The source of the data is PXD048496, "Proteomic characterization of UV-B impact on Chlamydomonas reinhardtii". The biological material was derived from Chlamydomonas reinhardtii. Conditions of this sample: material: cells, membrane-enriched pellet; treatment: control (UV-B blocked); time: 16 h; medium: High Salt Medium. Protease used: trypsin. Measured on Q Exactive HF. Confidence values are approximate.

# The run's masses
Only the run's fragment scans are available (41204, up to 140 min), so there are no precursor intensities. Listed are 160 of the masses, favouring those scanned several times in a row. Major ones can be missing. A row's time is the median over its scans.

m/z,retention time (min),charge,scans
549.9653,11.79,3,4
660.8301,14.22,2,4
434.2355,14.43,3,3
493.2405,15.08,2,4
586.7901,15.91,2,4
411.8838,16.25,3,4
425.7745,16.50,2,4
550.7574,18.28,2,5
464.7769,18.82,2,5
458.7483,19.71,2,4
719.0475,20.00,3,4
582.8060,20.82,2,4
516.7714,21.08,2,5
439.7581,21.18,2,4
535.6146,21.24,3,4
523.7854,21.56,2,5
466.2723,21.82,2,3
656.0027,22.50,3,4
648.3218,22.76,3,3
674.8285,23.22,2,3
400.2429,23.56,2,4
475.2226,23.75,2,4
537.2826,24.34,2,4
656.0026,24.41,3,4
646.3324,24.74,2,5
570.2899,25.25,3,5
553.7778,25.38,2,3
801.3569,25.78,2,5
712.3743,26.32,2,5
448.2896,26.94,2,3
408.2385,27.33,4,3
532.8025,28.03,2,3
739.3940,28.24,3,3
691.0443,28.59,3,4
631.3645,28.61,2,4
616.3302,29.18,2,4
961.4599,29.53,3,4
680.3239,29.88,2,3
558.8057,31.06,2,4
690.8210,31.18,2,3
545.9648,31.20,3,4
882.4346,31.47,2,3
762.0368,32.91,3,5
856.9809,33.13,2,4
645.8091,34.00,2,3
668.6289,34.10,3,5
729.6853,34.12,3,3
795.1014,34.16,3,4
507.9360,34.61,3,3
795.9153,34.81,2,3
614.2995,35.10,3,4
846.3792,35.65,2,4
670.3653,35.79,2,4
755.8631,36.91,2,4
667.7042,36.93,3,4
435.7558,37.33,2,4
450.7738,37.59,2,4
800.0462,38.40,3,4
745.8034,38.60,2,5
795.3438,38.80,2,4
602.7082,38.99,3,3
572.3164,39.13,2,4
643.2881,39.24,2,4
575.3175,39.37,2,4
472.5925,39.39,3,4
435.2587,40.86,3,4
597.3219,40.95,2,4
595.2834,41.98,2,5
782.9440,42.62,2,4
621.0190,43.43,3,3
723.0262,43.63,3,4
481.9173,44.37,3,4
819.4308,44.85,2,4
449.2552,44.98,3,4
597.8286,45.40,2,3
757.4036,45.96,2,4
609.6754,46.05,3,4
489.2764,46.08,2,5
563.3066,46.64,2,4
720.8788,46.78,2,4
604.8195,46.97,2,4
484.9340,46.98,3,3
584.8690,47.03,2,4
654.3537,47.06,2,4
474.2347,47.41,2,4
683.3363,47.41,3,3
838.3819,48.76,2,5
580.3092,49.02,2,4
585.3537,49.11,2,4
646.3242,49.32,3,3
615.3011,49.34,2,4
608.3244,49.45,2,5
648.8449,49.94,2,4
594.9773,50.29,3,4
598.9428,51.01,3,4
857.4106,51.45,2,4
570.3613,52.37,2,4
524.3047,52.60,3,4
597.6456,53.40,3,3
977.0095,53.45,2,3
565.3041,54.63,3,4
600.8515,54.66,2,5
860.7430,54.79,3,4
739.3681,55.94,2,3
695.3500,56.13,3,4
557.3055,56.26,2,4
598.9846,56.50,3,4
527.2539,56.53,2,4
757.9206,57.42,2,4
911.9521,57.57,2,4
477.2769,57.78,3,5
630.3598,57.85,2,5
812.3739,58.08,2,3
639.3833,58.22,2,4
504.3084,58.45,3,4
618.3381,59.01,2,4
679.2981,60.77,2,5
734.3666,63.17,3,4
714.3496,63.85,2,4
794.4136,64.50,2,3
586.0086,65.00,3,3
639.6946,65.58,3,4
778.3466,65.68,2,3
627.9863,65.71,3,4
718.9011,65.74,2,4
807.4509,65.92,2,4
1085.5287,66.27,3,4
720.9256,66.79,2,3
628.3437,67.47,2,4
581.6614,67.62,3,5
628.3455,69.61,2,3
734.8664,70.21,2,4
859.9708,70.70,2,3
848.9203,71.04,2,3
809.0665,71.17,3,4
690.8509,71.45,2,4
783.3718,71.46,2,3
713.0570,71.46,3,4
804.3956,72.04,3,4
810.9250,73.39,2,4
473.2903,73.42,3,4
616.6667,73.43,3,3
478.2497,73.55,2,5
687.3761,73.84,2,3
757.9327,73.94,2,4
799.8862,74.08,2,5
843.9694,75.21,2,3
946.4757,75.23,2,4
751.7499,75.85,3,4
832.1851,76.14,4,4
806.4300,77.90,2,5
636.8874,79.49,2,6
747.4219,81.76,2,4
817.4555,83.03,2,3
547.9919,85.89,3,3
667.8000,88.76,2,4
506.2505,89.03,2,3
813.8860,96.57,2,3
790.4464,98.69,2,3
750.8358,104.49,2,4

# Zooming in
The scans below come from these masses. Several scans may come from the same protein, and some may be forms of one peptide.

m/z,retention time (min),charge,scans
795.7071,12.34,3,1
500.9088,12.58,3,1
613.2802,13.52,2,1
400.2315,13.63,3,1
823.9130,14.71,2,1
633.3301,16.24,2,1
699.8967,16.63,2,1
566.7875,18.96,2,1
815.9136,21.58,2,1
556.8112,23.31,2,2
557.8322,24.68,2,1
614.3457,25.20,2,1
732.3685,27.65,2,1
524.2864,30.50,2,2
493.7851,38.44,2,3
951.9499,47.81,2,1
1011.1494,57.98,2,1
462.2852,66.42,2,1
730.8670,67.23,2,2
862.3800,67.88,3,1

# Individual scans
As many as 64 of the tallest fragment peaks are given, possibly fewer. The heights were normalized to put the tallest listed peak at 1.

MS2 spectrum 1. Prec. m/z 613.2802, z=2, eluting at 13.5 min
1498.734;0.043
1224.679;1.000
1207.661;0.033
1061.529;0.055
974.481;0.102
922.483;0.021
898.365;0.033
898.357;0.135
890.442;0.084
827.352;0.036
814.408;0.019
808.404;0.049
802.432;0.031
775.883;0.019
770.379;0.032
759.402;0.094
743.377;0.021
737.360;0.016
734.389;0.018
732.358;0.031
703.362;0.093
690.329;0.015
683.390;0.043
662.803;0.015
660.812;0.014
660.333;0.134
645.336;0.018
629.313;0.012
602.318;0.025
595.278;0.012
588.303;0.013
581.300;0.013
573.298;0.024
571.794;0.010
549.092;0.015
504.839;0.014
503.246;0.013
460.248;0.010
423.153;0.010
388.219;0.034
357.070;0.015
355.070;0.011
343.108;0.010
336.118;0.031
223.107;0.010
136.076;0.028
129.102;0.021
Assignments: 129.102 -> y1-H2O | 136.076 -> imm. Y | 336.118 -> b3 | 573.298 -> y6 | 660.333 -> y7 | 759.402 -> y8 | 890.442 -> y9
Top candidate: DGYMVSSGNPAK
Match probability: 90%
Alternative assignments: none found
Protein: 40S ribosomal protein S3 (CHLRE_02g102250v5, A0A2K3E2C7)
Likely co-fragmented peptide: YSGDVTVDPSGK/2 at m/z 612.79, with 388.219 -> y4 | 423.153 -> b4 | 503.246 -> y5 | 602.318 -> y6 | 703.362 -> y7 | 802.432 -> y8 | 974.481 -> y10

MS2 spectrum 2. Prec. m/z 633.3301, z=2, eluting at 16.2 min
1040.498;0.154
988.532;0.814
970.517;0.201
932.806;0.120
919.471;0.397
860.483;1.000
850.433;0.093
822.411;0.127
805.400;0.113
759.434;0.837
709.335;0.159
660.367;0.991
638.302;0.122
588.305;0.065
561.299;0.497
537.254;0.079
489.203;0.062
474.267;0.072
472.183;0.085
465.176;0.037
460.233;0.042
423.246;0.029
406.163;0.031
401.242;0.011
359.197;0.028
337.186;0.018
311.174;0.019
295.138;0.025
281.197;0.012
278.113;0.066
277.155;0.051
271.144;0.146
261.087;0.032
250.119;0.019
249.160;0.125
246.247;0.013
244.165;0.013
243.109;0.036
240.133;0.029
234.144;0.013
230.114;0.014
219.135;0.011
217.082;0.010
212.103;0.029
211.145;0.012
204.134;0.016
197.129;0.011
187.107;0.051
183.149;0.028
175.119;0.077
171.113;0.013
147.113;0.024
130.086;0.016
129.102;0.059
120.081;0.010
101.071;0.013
Assignments: 101.071 -> imm. Q | 171.113 -> int(AV) | 175.119 -> y1 | 187.107 -> int(VS) | 212.103 -> int(QT-H2O) | 230.114 -> int(QT) | 243.109 -> int(NQ) | 250.119 -> a2 | 261.087 -> b2-NH3 | 278.113 -> b2 | 474.267 -> y4 | 561.299 -> y5 | 660.367 -> y6 | 759.434 -> y7 | 860.483 -> y8
Top candidate: YNQTVVSAVER
Match probability: 99%
Alternative assignments: none found
Protein: TPM domain-containing protein (CHLRE_03g182150v5, A8JH60)
Likely co-fragmented peptide: YIAPIATSESSK/2 at m/z 633.83, with 147.113 -> y1 | 234.144 -> y2 | 277.155 -> b2 | 537.254 -> y5 | 638.302 -> y6 | 709.335 -> y7 | 919.471 -> y9

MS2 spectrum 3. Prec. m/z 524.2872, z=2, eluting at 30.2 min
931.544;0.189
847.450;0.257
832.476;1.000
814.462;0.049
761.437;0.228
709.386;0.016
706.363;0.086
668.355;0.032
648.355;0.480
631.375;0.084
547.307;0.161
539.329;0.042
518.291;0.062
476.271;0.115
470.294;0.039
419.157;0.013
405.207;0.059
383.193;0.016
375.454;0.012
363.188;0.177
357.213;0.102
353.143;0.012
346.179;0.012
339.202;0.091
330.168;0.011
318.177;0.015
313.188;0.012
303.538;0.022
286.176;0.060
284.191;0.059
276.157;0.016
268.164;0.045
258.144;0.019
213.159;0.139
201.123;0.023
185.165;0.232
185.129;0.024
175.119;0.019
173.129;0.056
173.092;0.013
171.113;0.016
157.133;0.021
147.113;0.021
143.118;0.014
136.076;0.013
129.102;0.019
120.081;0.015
Assignments: 129.102 -> y1-H2O | 147.113 -> y1 | 173.129 -> a2 | 201.123 -> b2 | 318.177 -> y4 | 405.207 -> y5 | 518.291 -> y6 | 631.375 -> y7 | 847.450 -> y9
Top candidate: SLSELISGGGK
Match probability: 90%
Alternative assignments: none found
Protein: Uncharacterized protein (CHLRE_02g114450v5, A8I2V7)
Likely co-fragmented peptide: IVAITALSEK/2 at m/z 522.82, with 213.159 -> b2 | 276.157 -> y2 | 363.188 -> y3 | 476.271 -> y4 | 547.307 -> y5 | 648.355 -> y6 | 761.437 -> y7 | 832.476 -> y8 | 931.544 -> y9

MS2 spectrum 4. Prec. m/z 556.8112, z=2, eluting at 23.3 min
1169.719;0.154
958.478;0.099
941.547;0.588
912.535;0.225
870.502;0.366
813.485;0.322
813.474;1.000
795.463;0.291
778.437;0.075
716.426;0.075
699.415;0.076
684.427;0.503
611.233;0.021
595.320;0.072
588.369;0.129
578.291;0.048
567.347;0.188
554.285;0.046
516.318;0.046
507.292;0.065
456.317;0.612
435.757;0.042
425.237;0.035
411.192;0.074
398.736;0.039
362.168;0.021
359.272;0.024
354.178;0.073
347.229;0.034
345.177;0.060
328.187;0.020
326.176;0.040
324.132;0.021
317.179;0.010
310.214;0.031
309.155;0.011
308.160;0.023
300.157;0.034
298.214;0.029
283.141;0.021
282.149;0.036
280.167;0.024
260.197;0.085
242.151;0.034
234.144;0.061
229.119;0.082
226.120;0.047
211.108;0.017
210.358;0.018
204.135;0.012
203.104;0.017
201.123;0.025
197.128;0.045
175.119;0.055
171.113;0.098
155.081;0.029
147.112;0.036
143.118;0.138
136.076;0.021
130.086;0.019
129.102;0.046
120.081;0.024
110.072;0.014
Assignments: 129.102 -> y1-H2O | 130.086 -> y1-NH3 | 143.118 -> int(AV-CO) | 147.112 -> y1 | 171.113 -> int(AV) | 197.128 -> int(PV) | 201.123 -> int(VE-CO) | 211.108 -> int(VE-H2O) | 229.119 -> int(VE) | 260.197 -> y2 | 282.149 -> b3-H2O | 300.157 -> b3 | 310.214 -> int(PVL) | 328.187 -> int(VEV) | 411.192 -> b4-H2O | 425.237 -> int(VEPV) | 456.317 -> y4 | 567.347 -> y5-H2O | 684.427 -> y6 | 795.463 -> y7-H2O | 813.474 -> y7 | 912.535 -> y8
Top candidate: EAVEVEPVLK
Match probability: 99%
Alternative assignments: none found
Protein: 38 kDa ribosome-associated protein (Rap38, Q6Y682)

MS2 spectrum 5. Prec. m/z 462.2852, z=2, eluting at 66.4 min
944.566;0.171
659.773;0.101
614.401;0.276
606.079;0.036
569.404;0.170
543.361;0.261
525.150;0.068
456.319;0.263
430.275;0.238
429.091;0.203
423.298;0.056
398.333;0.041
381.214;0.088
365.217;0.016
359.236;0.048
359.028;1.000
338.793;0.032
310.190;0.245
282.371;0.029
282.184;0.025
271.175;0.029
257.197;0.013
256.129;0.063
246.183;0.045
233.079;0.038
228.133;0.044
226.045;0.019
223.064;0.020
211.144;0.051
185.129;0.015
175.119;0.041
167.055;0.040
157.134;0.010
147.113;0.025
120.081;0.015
Assignments: 175.119 -> y1 | 271.175 -> y2-NH3 | 282.184 -> a3 | 359.236 -> y3 | 381.214 -> b4 | 430.275 -> y4 | 543.361 -> y5 | 614.401 -> y6
Top candidate: [Gln->pyro-Glu]-QVVALAALR
Match probability: 98%
Alternative assignments: none found
Protein: Uncharacterized protein (CHLRE_06g278225v5, A0A2K3DP68)

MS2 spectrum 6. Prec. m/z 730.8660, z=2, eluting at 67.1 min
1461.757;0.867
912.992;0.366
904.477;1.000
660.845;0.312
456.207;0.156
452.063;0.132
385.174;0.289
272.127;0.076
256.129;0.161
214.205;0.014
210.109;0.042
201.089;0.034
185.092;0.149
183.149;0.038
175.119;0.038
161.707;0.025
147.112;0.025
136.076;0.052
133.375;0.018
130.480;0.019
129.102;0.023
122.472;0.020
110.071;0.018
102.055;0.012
Assignments: 102.055 -> imm. E | 129.102 -> y1-H2O | 147.112 -> y1 | 185.092 -> b2 | 201.089 -> int(AE) | 256.129 -> b3 | 385.174 -> b4 | 456.207 -> b5 | 904.477 -> y8
Top candidate: [Acetyl]-AAAEATPLEAAFEK
Match probability: 90%
Alternative assignments: none found
Protein: Signal recognition particle subunit SRP72 (CHLRE_03g182500v5, A8JH66)

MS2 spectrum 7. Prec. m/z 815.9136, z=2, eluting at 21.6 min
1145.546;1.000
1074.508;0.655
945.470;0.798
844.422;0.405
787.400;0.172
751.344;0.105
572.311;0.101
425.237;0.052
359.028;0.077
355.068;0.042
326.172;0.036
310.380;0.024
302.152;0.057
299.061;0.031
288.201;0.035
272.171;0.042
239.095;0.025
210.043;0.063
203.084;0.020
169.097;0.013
Assignments: 169.097 -> int(AP) | 203.084 -> b2 | 302.152 -> b3 | 572.311 -> y6 | 787.400 -> b8 | 844.422 -> b9 | 945.470 -> y11 | 1074.508 -> y12 | 1145.546 -> y13
Top candidate: AMVALAETGGSAPSAAAR
Match probability: 90%
Alternative assignments: none found
Protein: Uncharacterized protein (CHLRE_06g278225v5, A0A2K3DP68)

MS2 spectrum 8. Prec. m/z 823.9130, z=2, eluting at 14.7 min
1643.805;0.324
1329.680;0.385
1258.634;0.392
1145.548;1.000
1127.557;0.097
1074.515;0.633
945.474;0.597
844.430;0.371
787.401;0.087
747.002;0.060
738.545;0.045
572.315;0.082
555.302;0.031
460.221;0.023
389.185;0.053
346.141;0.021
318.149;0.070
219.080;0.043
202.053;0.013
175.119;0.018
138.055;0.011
Against scan 7, the neutral mass is about 16.00 Da heavier. Recurring here: that scan's y6, y11, y12 and y13. Shifted by that mass: scan 7's b2 to 219.080, b3 to 318.149.
Assignments: 175.119 -> y1 | 219.080 -> b2 | 318.149 -> b3 | 389.185 -> b4 | 555.302 -> b6-H2O | 572.315 -> y6 | 787.401 -> y9 | 844.430 -> y10 | 945.474 -> y11 | 1074.515 -> y12 | 1127.557 -> y13-H2O | 1145.548 -> y13 | 1258.634 -> y14 | 1329.680 -> y15
Top candidate: AM[Oxidation]VALAETGGSAPSAAAR
Match probability: 99%
Alternative assignments: none found
Protein: Uncharacterized protein (CHLRE_06g278225v5, A0A2K3DP68)

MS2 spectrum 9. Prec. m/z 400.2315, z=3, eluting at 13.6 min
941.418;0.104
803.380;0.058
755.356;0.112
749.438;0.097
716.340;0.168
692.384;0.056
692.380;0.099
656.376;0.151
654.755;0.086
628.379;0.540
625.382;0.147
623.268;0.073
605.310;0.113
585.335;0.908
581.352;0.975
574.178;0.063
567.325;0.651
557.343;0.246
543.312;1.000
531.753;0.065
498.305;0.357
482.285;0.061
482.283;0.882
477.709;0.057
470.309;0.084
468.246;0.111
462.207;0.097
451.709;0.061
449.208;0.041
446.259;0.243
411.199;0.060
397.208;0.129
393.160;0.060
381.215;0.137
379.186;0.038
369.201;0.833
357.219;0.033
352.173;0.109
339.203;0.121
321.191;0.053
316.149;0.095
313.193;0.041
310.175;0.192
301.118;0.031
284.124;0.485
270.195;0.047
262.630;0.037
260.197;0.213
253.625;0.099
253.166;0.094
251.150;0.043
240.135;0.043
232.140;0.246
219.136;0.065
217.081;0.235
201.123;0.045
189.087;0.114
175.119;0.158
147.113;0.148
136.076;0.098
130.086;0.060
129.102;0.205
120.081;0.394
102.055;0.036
Assignments: 102.055 -> imm. E | 129.102 -> y1-H2O | 130.086 -> y1-NH3 | 147.113 -> y1 | 240.135 -> int(APA) | 253.166 -> b2-NH3 | 260.197 -> y2 | 270.195 -> b2 | 284.124 -> int(PAD) | 316.149 -> int(VES) | 357.219 -> y3-H2O | 397.208 -> int(PADL) | 446.259 -> y4 | 470.309 -> a4 | 498.305 -> b4 | 543.312 -> y5 | 557.343 -> a5 | 567.325 -> b5-H2O | 585.335 -> b5 | 628.379 -> a6 | 656.376 -> b6
Top candidate: LRVESAPADLK
Match probability: 99%
Alternative assignments: none found
Protein: glutaredoxin-dependent peroxiredoxin (CHLRE_02g080900v5, A8I7V2)

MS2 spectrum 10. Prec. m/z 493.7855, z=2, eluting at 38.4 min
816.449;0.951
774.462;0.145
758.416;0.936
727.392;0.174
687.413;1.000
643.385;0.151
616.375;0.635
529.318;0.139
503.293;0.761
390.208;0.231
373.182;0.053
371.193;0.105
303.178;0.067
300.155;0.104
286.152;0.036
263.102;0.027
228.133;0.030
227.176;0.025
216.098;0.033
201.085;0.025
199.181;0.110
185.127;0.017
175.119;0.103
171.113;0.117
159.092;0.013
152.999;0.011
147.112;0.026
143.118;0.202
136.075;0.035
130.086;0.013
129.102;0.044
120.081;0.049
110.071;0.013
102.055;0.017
Assignments: 102.055 -> imm. E | 143.118 -> a2 | 171.113 -> b2 | 175.119 -> y1 | 185.127 -> int(AI) | 199.181 -> int(IL-CO) | 201.085 -> int(EA) | 216.098 -> int(SQ) | 227.176 -> int(IL) | 286.152 -> y2-NH3 | 300.155 -> b3 | 303.178 -> y2 | 371.193 -> b4 | 373.182 -> y3-NH3 | 390.208 -> y3 | 503.293 -> y4 | 616.375 -> y5 | 687.413 -> y6 | 816.449 -> y7
Top candidate: GLEAILSQR
Match probability: 99%
Alternative assignments: none found
Protein: 30S ribosomal protein S15 (CHLRE_06g264300v5, A8HWZ8)

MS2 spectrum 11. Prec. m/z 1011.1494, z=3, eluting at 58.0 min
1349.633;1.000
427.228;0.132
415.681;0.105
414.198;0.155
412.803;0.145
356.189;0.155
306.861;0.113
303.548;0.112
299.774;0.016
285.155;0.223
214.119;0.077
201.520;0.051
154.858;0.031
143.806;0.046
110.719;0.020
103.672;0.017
Assignments: 214.119 -> b3 | 285.155 -> b4 | 356.189 -> b5 | 427.228 -> b6
Top candidate: AAAAAAPGGGAEYLELPC[Carbamidomethyl]DHFSAYGGEHLK with an M+1 precursor
Match probability: 50%
Alternative assignments: AAAAAASHNARAALM[Oxidation]EEHGERGTPWFHR 10%
The evidence is split between these peptides.

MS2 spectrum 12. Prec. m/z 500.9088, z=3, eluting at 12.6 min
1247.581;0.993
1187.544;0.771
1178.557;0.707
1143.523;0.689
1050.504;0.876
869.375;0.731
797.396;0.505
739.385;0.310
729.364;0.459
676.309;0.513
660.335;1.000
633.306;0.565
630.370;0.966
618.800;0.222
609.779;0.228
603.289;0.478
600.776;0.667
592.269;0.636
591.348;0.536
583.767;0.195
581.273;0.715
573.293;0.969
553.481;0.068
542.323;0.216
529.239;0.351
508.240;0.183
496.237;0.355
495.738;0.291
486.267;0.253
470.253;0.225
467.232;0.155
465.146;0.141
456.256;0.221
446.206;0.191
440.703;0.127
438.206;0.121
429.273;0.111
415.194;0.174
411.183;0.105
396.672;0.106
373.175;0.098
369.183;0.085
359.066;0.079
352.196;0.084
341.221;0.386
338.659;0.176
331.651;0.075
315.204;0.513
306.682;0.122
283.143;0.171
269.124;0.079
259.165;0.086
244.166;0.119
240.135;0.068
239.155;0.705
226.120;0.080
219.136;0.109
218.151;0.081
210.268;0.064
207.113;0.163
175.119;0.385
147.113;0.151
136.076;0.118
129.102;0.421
Assignments: 129.102 -> y1-H2O | 136.076 -> imm. Y | 147.113 -> y1 | 218.151 -> y2 | 315.204 -> y3 | 486.267 -> y5 | 508.240 -> b9 2+ | 573.293 -> y6 | 660.335 -> y7
Top candidate: FKDGYMVSSGNPAK
Match probability: 90%
Alternative assignments: none found
Protein: 40S ribosomal protein S3 (CHLRE_02g102250v5, A0A2K3E2C7)

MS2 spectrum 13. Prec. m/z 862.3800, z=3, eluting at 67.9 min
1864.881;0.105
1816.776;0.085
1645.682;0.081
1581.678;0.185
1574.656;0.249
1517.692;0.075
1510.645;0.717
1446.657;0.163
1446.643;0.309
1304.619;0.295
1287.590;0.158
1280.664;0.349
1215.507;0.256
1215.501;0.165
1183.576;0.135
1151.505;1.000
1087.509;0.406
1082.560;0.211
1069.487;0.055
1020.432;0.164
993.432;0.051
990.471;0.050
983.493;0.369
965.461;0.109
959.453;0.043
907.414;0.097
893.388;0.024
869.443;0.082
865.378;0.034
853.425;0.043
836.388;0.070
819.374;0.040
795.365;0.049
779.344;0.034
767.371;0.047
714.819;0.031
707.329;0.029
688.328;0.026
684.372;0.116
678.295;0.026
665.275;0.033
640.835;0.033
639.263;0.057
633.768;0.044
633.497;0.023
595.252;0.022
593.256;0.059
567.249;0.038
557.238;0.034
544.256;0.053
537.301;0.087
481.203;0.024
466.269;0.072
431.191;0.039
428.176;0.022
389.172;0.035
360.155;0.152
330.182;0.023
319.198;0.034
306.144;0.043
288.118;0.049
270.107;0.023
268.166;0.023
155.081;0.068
Assignments: 270.107 -> b3-H2O | 288.118 -> b3 | 389.172 -> b4 | 428.176 -> b5-H2O | 593.256 -> b6 | 639.263 -> y5 | 688.328 -> b7-H2O | 767.371 -> y6 | 1151.505 -> y10-CH4SO | 1215.507 -> y10 | 1574.656 -> y13 | 1645.682 -> y14
Top candidate: TGETGFLSFAPFDPM[Dioxidation]GMKSEEM[Oxidation]K
Match probability: 20%
Alternative assignments: TGETGFLSFAPFDPMGM[Dioxidation]KSEEM[Oxidation]K 15%
The fragments leave the site open.
Protein: Chlorophyll a-b binding protein, chloroplastic (CHLRE_12g508750v5, A8IKC8), if the peptide is right

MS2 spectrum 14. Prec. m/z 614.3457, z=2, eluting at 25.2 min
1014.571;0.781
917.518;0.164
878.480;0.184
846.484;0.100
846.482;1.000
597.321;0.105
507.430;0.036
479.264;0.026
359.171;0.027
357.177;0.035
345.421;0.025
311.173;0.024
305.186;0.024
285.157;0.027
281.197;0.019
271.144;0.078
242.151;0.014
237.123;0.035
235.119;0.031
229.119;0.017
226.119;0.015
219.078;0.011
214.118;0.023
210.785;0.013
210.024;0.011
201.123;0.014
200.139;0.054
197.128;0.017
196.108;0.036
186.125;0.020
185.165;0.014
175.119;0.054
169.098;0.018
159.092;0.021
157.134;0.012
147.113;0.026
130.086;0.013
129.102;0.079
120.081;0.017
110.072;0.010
Assignments: 120.081 -> imm. F | 175.119 -> y1 | 186.125 -> a2 | 196.108 -> b2-H2O | 214.118 -> b2 | 311.173 -> b3 | 359.171 -> int(PNF) | 479.264 -> b5 | 846.484 -> y7 | 917.518 -> y8 | 1014.571 -> y9
Top candidate: [Formyl]-GKPAPNFIVTR
Match probability: 80%
Alternative assignments: none found
Protein: Importin subunit alpha (CHLRE_04g215850v5, A8J9Q1), if the peptide is right

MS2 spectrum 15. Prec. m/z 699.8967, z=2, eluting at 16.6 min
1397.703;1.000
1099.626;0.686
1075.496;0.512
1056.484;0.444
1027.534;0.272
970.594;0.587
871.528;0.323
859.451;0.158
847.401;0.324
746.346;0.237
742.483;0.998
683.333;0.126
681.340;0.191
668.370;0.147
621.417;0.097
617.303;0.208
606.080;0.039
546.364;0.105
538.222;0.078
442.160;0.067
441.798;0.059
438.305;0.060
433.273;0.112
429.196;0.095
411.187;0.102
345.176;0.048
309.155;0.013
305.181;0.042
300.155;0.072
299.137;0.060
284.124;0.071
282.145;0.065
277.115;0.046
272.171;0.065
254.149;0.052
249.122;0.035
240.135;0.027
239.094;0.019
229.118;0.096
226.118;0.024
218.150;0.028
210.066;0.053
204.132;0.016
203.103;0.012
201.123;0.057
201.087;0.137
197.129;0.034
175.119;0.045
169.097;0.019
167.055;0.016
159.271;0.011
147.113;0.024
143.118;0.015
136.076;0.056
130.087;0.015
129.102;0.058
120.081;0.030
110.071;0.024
Relative to scan 4, this peptide measures about 286.17 Da heavier. The peaks in common include that scan's b3 and y1. Moved by the same mass: scan 4's y2 to 546.364 (y5 here), y4 to 742.483 (y7 here), y6 to 970.594 (y9 here), y7 to 1099.626 (y10 here).
Assignments: 129.102 -> y1-H2O | 130.087 -> y1-NH3 | 147.113 -> y1 | 201.087 -> b2 | 282.145 -> b3-H2O | 300.155 -> b3 | 305.181 -> y3 | 411.187 -> b4-H2O | 429.196 -> b4 | 433.273 -> y4 | 438.305 -> int(PVLK) | 546.364 -> y5 | 742.483 -> y7 | 871.528 -> y8 | 970.594 -> y9 | 1099.626 -> y10
Top candidate: EAVEVEPVLKGTK
Match probability: 99%
Alternative assignments: none found
Protein: 38 kDa ribosome-associated protein (Rap38, Q6Y682)

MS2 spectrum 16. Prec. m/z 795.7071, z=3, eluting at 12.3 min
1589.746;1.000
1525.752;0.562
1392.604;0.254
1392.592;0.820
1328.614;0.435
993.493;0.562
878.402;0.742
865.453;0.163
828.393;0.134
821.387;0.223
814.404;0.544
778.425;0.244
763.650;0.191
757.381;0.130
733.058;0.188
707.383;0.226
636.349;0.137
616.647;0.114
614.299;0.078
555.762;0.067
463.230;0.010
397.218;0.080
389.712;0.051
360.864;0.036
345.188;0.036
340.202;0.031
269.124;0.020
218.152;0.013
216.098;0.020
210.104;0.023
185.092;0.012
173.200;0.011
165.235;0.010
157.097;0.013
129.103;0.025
Assignments: 269.124 -> b4 | 345.188 -> b9-H2O 2+ | 389.712 -> b10 2+ | 397.218 -> b5 | 636.349 -> b8 | 707.383 -> b9 | 757.381 -> y7-CH4SO | 778.425 -> b10 | 814.404 -> y8-CH4SO | 821.387 -> y7 | 865.453 -> b11 | 878.402 -> y8 | 1328.614 -> y13-CH4SO | 1392.604 -> y13
Top candidate: GPGGKPAAAASQPSNTDGPSLDM[Oxidation]SR
Match probability: 90%
Alternative assignments: none found
Protein: Peptidase S54 rhomboid domain-containing protein (CHLRE_11g467648v5, A8JA16)

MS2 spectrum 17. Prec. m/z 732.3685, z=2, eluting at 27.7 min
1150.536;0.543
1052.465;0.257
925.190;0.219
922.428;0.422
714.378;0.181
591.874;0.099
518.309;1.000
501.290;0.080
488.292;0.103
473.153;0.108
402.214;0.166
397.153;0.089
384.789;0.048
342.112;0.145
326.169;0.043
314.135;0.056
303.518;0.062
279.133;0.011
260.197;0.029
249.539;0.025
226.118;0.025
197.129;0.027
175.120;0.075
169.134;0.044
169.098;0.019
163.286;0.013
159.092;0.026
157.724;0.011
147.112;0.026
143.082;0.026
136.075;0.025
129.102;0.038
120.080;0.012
Assignments: no assignments
Top candidate: no confident match

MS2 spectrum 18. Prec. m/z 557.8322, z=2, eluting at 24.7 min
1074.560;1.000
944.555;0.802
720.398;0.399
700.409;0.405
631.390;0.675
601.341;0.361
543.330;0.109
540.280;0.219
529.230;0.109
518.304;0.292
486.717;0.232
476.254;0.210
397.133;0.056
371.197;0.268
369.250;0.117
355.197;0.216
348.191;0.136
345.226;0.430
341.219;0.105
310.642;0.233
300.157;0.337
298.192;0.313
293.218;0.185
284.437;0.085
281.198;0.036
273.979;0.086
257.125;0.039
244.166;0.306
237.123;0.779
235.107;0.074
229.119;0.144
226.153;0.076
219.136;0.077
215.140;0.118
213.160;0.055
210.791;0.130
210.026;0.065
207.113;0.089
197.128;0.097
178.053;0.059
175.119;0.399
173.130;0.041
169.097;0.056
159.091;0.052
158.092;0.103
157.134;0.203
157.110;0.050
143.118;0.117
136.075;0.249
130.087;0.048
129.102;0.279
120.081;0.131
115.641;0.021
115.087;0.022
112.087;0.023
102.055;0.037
Compared with scan 10, this peptide measures about 128.09 Da heavier. Recurring here: that scan's b3 and b4. Moved by the same mass: scan 10's y3 to 518.304 (y4 here), y4 to 631.390 (y5 here), y7 to 944.555 (y8 here).
Assignments: 102.055 -> imm. E | 112.087 -> imm. R-NH3 | 129.102 -> y1-H2O | 130.087 -> y1-NH3 | 143.118 -> a2 | 300.157 -> b3 | 371.197 -> b4 | 518.304 -> y4 | 631.390 -> y5 | 944.555 -> y8
Top candidate: GLEAILSQRK
Match probability: 65%
Alternative assignments: none found
Protein: 30S ribosomal protein S15 (CHLRE_06g264300v5, A8HWZ8), if the peptide is right

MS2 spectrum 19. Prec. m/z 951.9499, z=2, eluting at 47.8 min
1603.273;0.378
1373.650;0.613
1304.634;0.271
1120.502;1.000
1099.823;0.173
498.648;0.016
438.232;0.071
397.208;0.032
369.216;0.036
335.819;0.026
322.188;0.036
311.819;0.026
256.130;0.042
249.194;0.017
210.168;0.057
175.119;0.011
Assignments: 175.119 -> y1 | 322.188 -> y2 | 1120.502 -> y9 | 1373.650 -> y12
Top candidate: FGPLDGPVPNEQNTDFR
Match probability: 90%
Alternative assignments: none found
Protein: Cytochrome P450 (CHLRE_08g373100v5, A0A2K3DHB8)

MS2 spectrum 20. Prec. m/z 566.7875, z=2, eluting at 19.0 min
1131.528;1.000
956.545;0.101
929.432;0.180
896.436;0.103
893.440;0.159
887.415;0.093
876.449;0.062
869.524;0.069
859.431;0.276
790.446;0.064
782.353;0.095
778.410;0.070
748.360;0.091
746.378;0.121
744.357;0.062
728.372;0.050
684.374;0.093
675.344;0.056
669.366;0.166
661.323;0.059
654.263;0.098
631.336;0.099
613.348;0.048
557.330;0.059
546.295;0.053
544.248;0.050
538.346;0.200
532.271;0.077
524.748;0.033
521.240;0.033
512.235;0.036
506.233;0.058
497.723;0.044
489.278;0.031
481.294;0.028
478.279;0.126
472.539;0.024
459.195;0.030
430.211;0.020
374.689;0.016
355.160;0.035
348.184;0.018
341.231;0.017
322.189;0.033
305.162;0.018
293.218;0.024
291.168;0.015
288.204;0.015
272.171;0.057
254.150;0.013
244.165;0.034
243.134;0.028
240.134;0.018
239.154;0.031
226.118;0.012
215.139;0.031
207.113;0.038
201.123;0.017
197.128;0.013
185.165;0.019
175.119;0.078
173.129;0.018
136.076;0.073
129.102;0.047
Assignments: 175.119 -> y1 | 240.134 -> b2 | 355.160 -> b3 | 532.271 -> y4 | 631.336 -> y5 | 778.410 -> y6 | 893.440 -> y7
Top candidate: [Gln->pyro-Glu]-QKDFVEVER
Match probability: 90%
Alternative assignments: none found
Protein: Peptide-methionine (S)-S-oxide reductase (CHLRE_14g609400v5, A0A2K3CX65)

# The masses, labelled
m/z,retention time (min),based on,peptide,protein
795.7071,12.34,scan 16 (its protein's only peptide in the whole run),GPGGKPAAAASQPSNTDGPSLDM[Oxidation]SR,Peptidase S54 rhomboid domain-containing protein (A8JA16) (rests on one peptide)
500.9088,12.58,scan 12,FKDGYMVSSGNPAK,40S ribosomal protein S3 (A0A2K3E2C7)
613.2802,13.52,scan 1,DGYMVSSGNPAK,40S ribosomal protein S3 (A0A2K3E2C7)
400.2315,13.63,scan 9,LRVESAPADLK,glutaredoxin-dependent peroxiredoxin (A8I7V2)
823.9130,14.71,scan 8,AM[Oxidation]VALAETGGSAPSAAAR,Uncharacterized protein (A0A2K3DP68)
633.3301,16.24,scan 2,YNQTVVSAVER,TPM domain-containing protein (A8JH60)
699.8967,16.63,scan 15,EAVEVEPVLKGTK,Rap38
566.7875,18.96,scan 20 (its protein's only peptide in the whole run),[Gln->pyro-Glu]-QKDFVEVER,Peptide-methionine (S)-S-oxide reductase (A0A2K3CX65) (rests on one peptide)
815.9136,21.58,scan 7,AMVALAETGGSAPSAAAR,Uncharacterized protein (A0A2K3DP68)
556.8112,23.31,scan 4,EAVEVEPVLK,Rap38
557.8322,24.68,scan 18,GLEAILSQRK (uncertain),"30S ribosomal protein S15 (A8HWZ8), if the peptide is right"
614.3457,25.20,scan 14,[Formyl]-GKPAPNFIVTR (uncertain),"Importin subunit alpha (A8J9Q1), if the peptide is right"
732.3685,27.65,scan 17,unknown,-
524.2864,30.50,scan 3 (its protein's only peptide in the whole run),SLSELISGGGK,Uncharacterized protein (A8I2V7) (rests on one peptide)
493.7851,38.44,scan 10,GLEAILSQR,30S ribosomal protein S15 (A8HWZ8)
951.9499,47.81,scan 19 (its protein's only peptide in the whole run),FGPLDGPVPNEQNTDFR,Cytochrome P450 (A0A2K3DHB8) (rests on one peptide)
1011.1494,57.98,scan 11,AAAAAAPGGGAEYLELPC[Carbamidomethyl]DHFSAYGGEHLK with an M+1 precursor (only a guess),-
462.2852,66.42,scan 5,[Gln->pyro-Glu]-QVVALAALR,Uncharacterized protein (A0A2K3DP68)
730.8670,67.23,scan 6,[Acetyl]-AAAEATPLEAAFEK,Signal recognition particle subunit SRP72 (A8JH66)
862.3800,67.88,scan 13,TGETGFLSFAPFDPM[Dioxidation]GMKSEEM[Oxidation]K (only a guess),"Chlorophyll a-b binding protein, chloroplastic (A8IKC8), if the peptide is right"

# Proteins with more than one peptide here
- Scans 1 and 12: 2 peptides of 40S ribosomal protein S3 (CHLRE_02g102250v5, A0A2K3E2C7). These scans cover residues 109-122 of its 187 residues.
- Scans 4 and 15: 2 peptides of 38 kDa ribosome-associated protein (Rap38, Q6Y682). These scans cover residues 146-158 of its 401 residues.
- Scans 5, 7 and 8: 2 peptides of Uncharacterized protein (CHLRE_06g278225v5, A0A2K3DP68). These scans cover residues 725-733 and 816-833 of its 918 residues.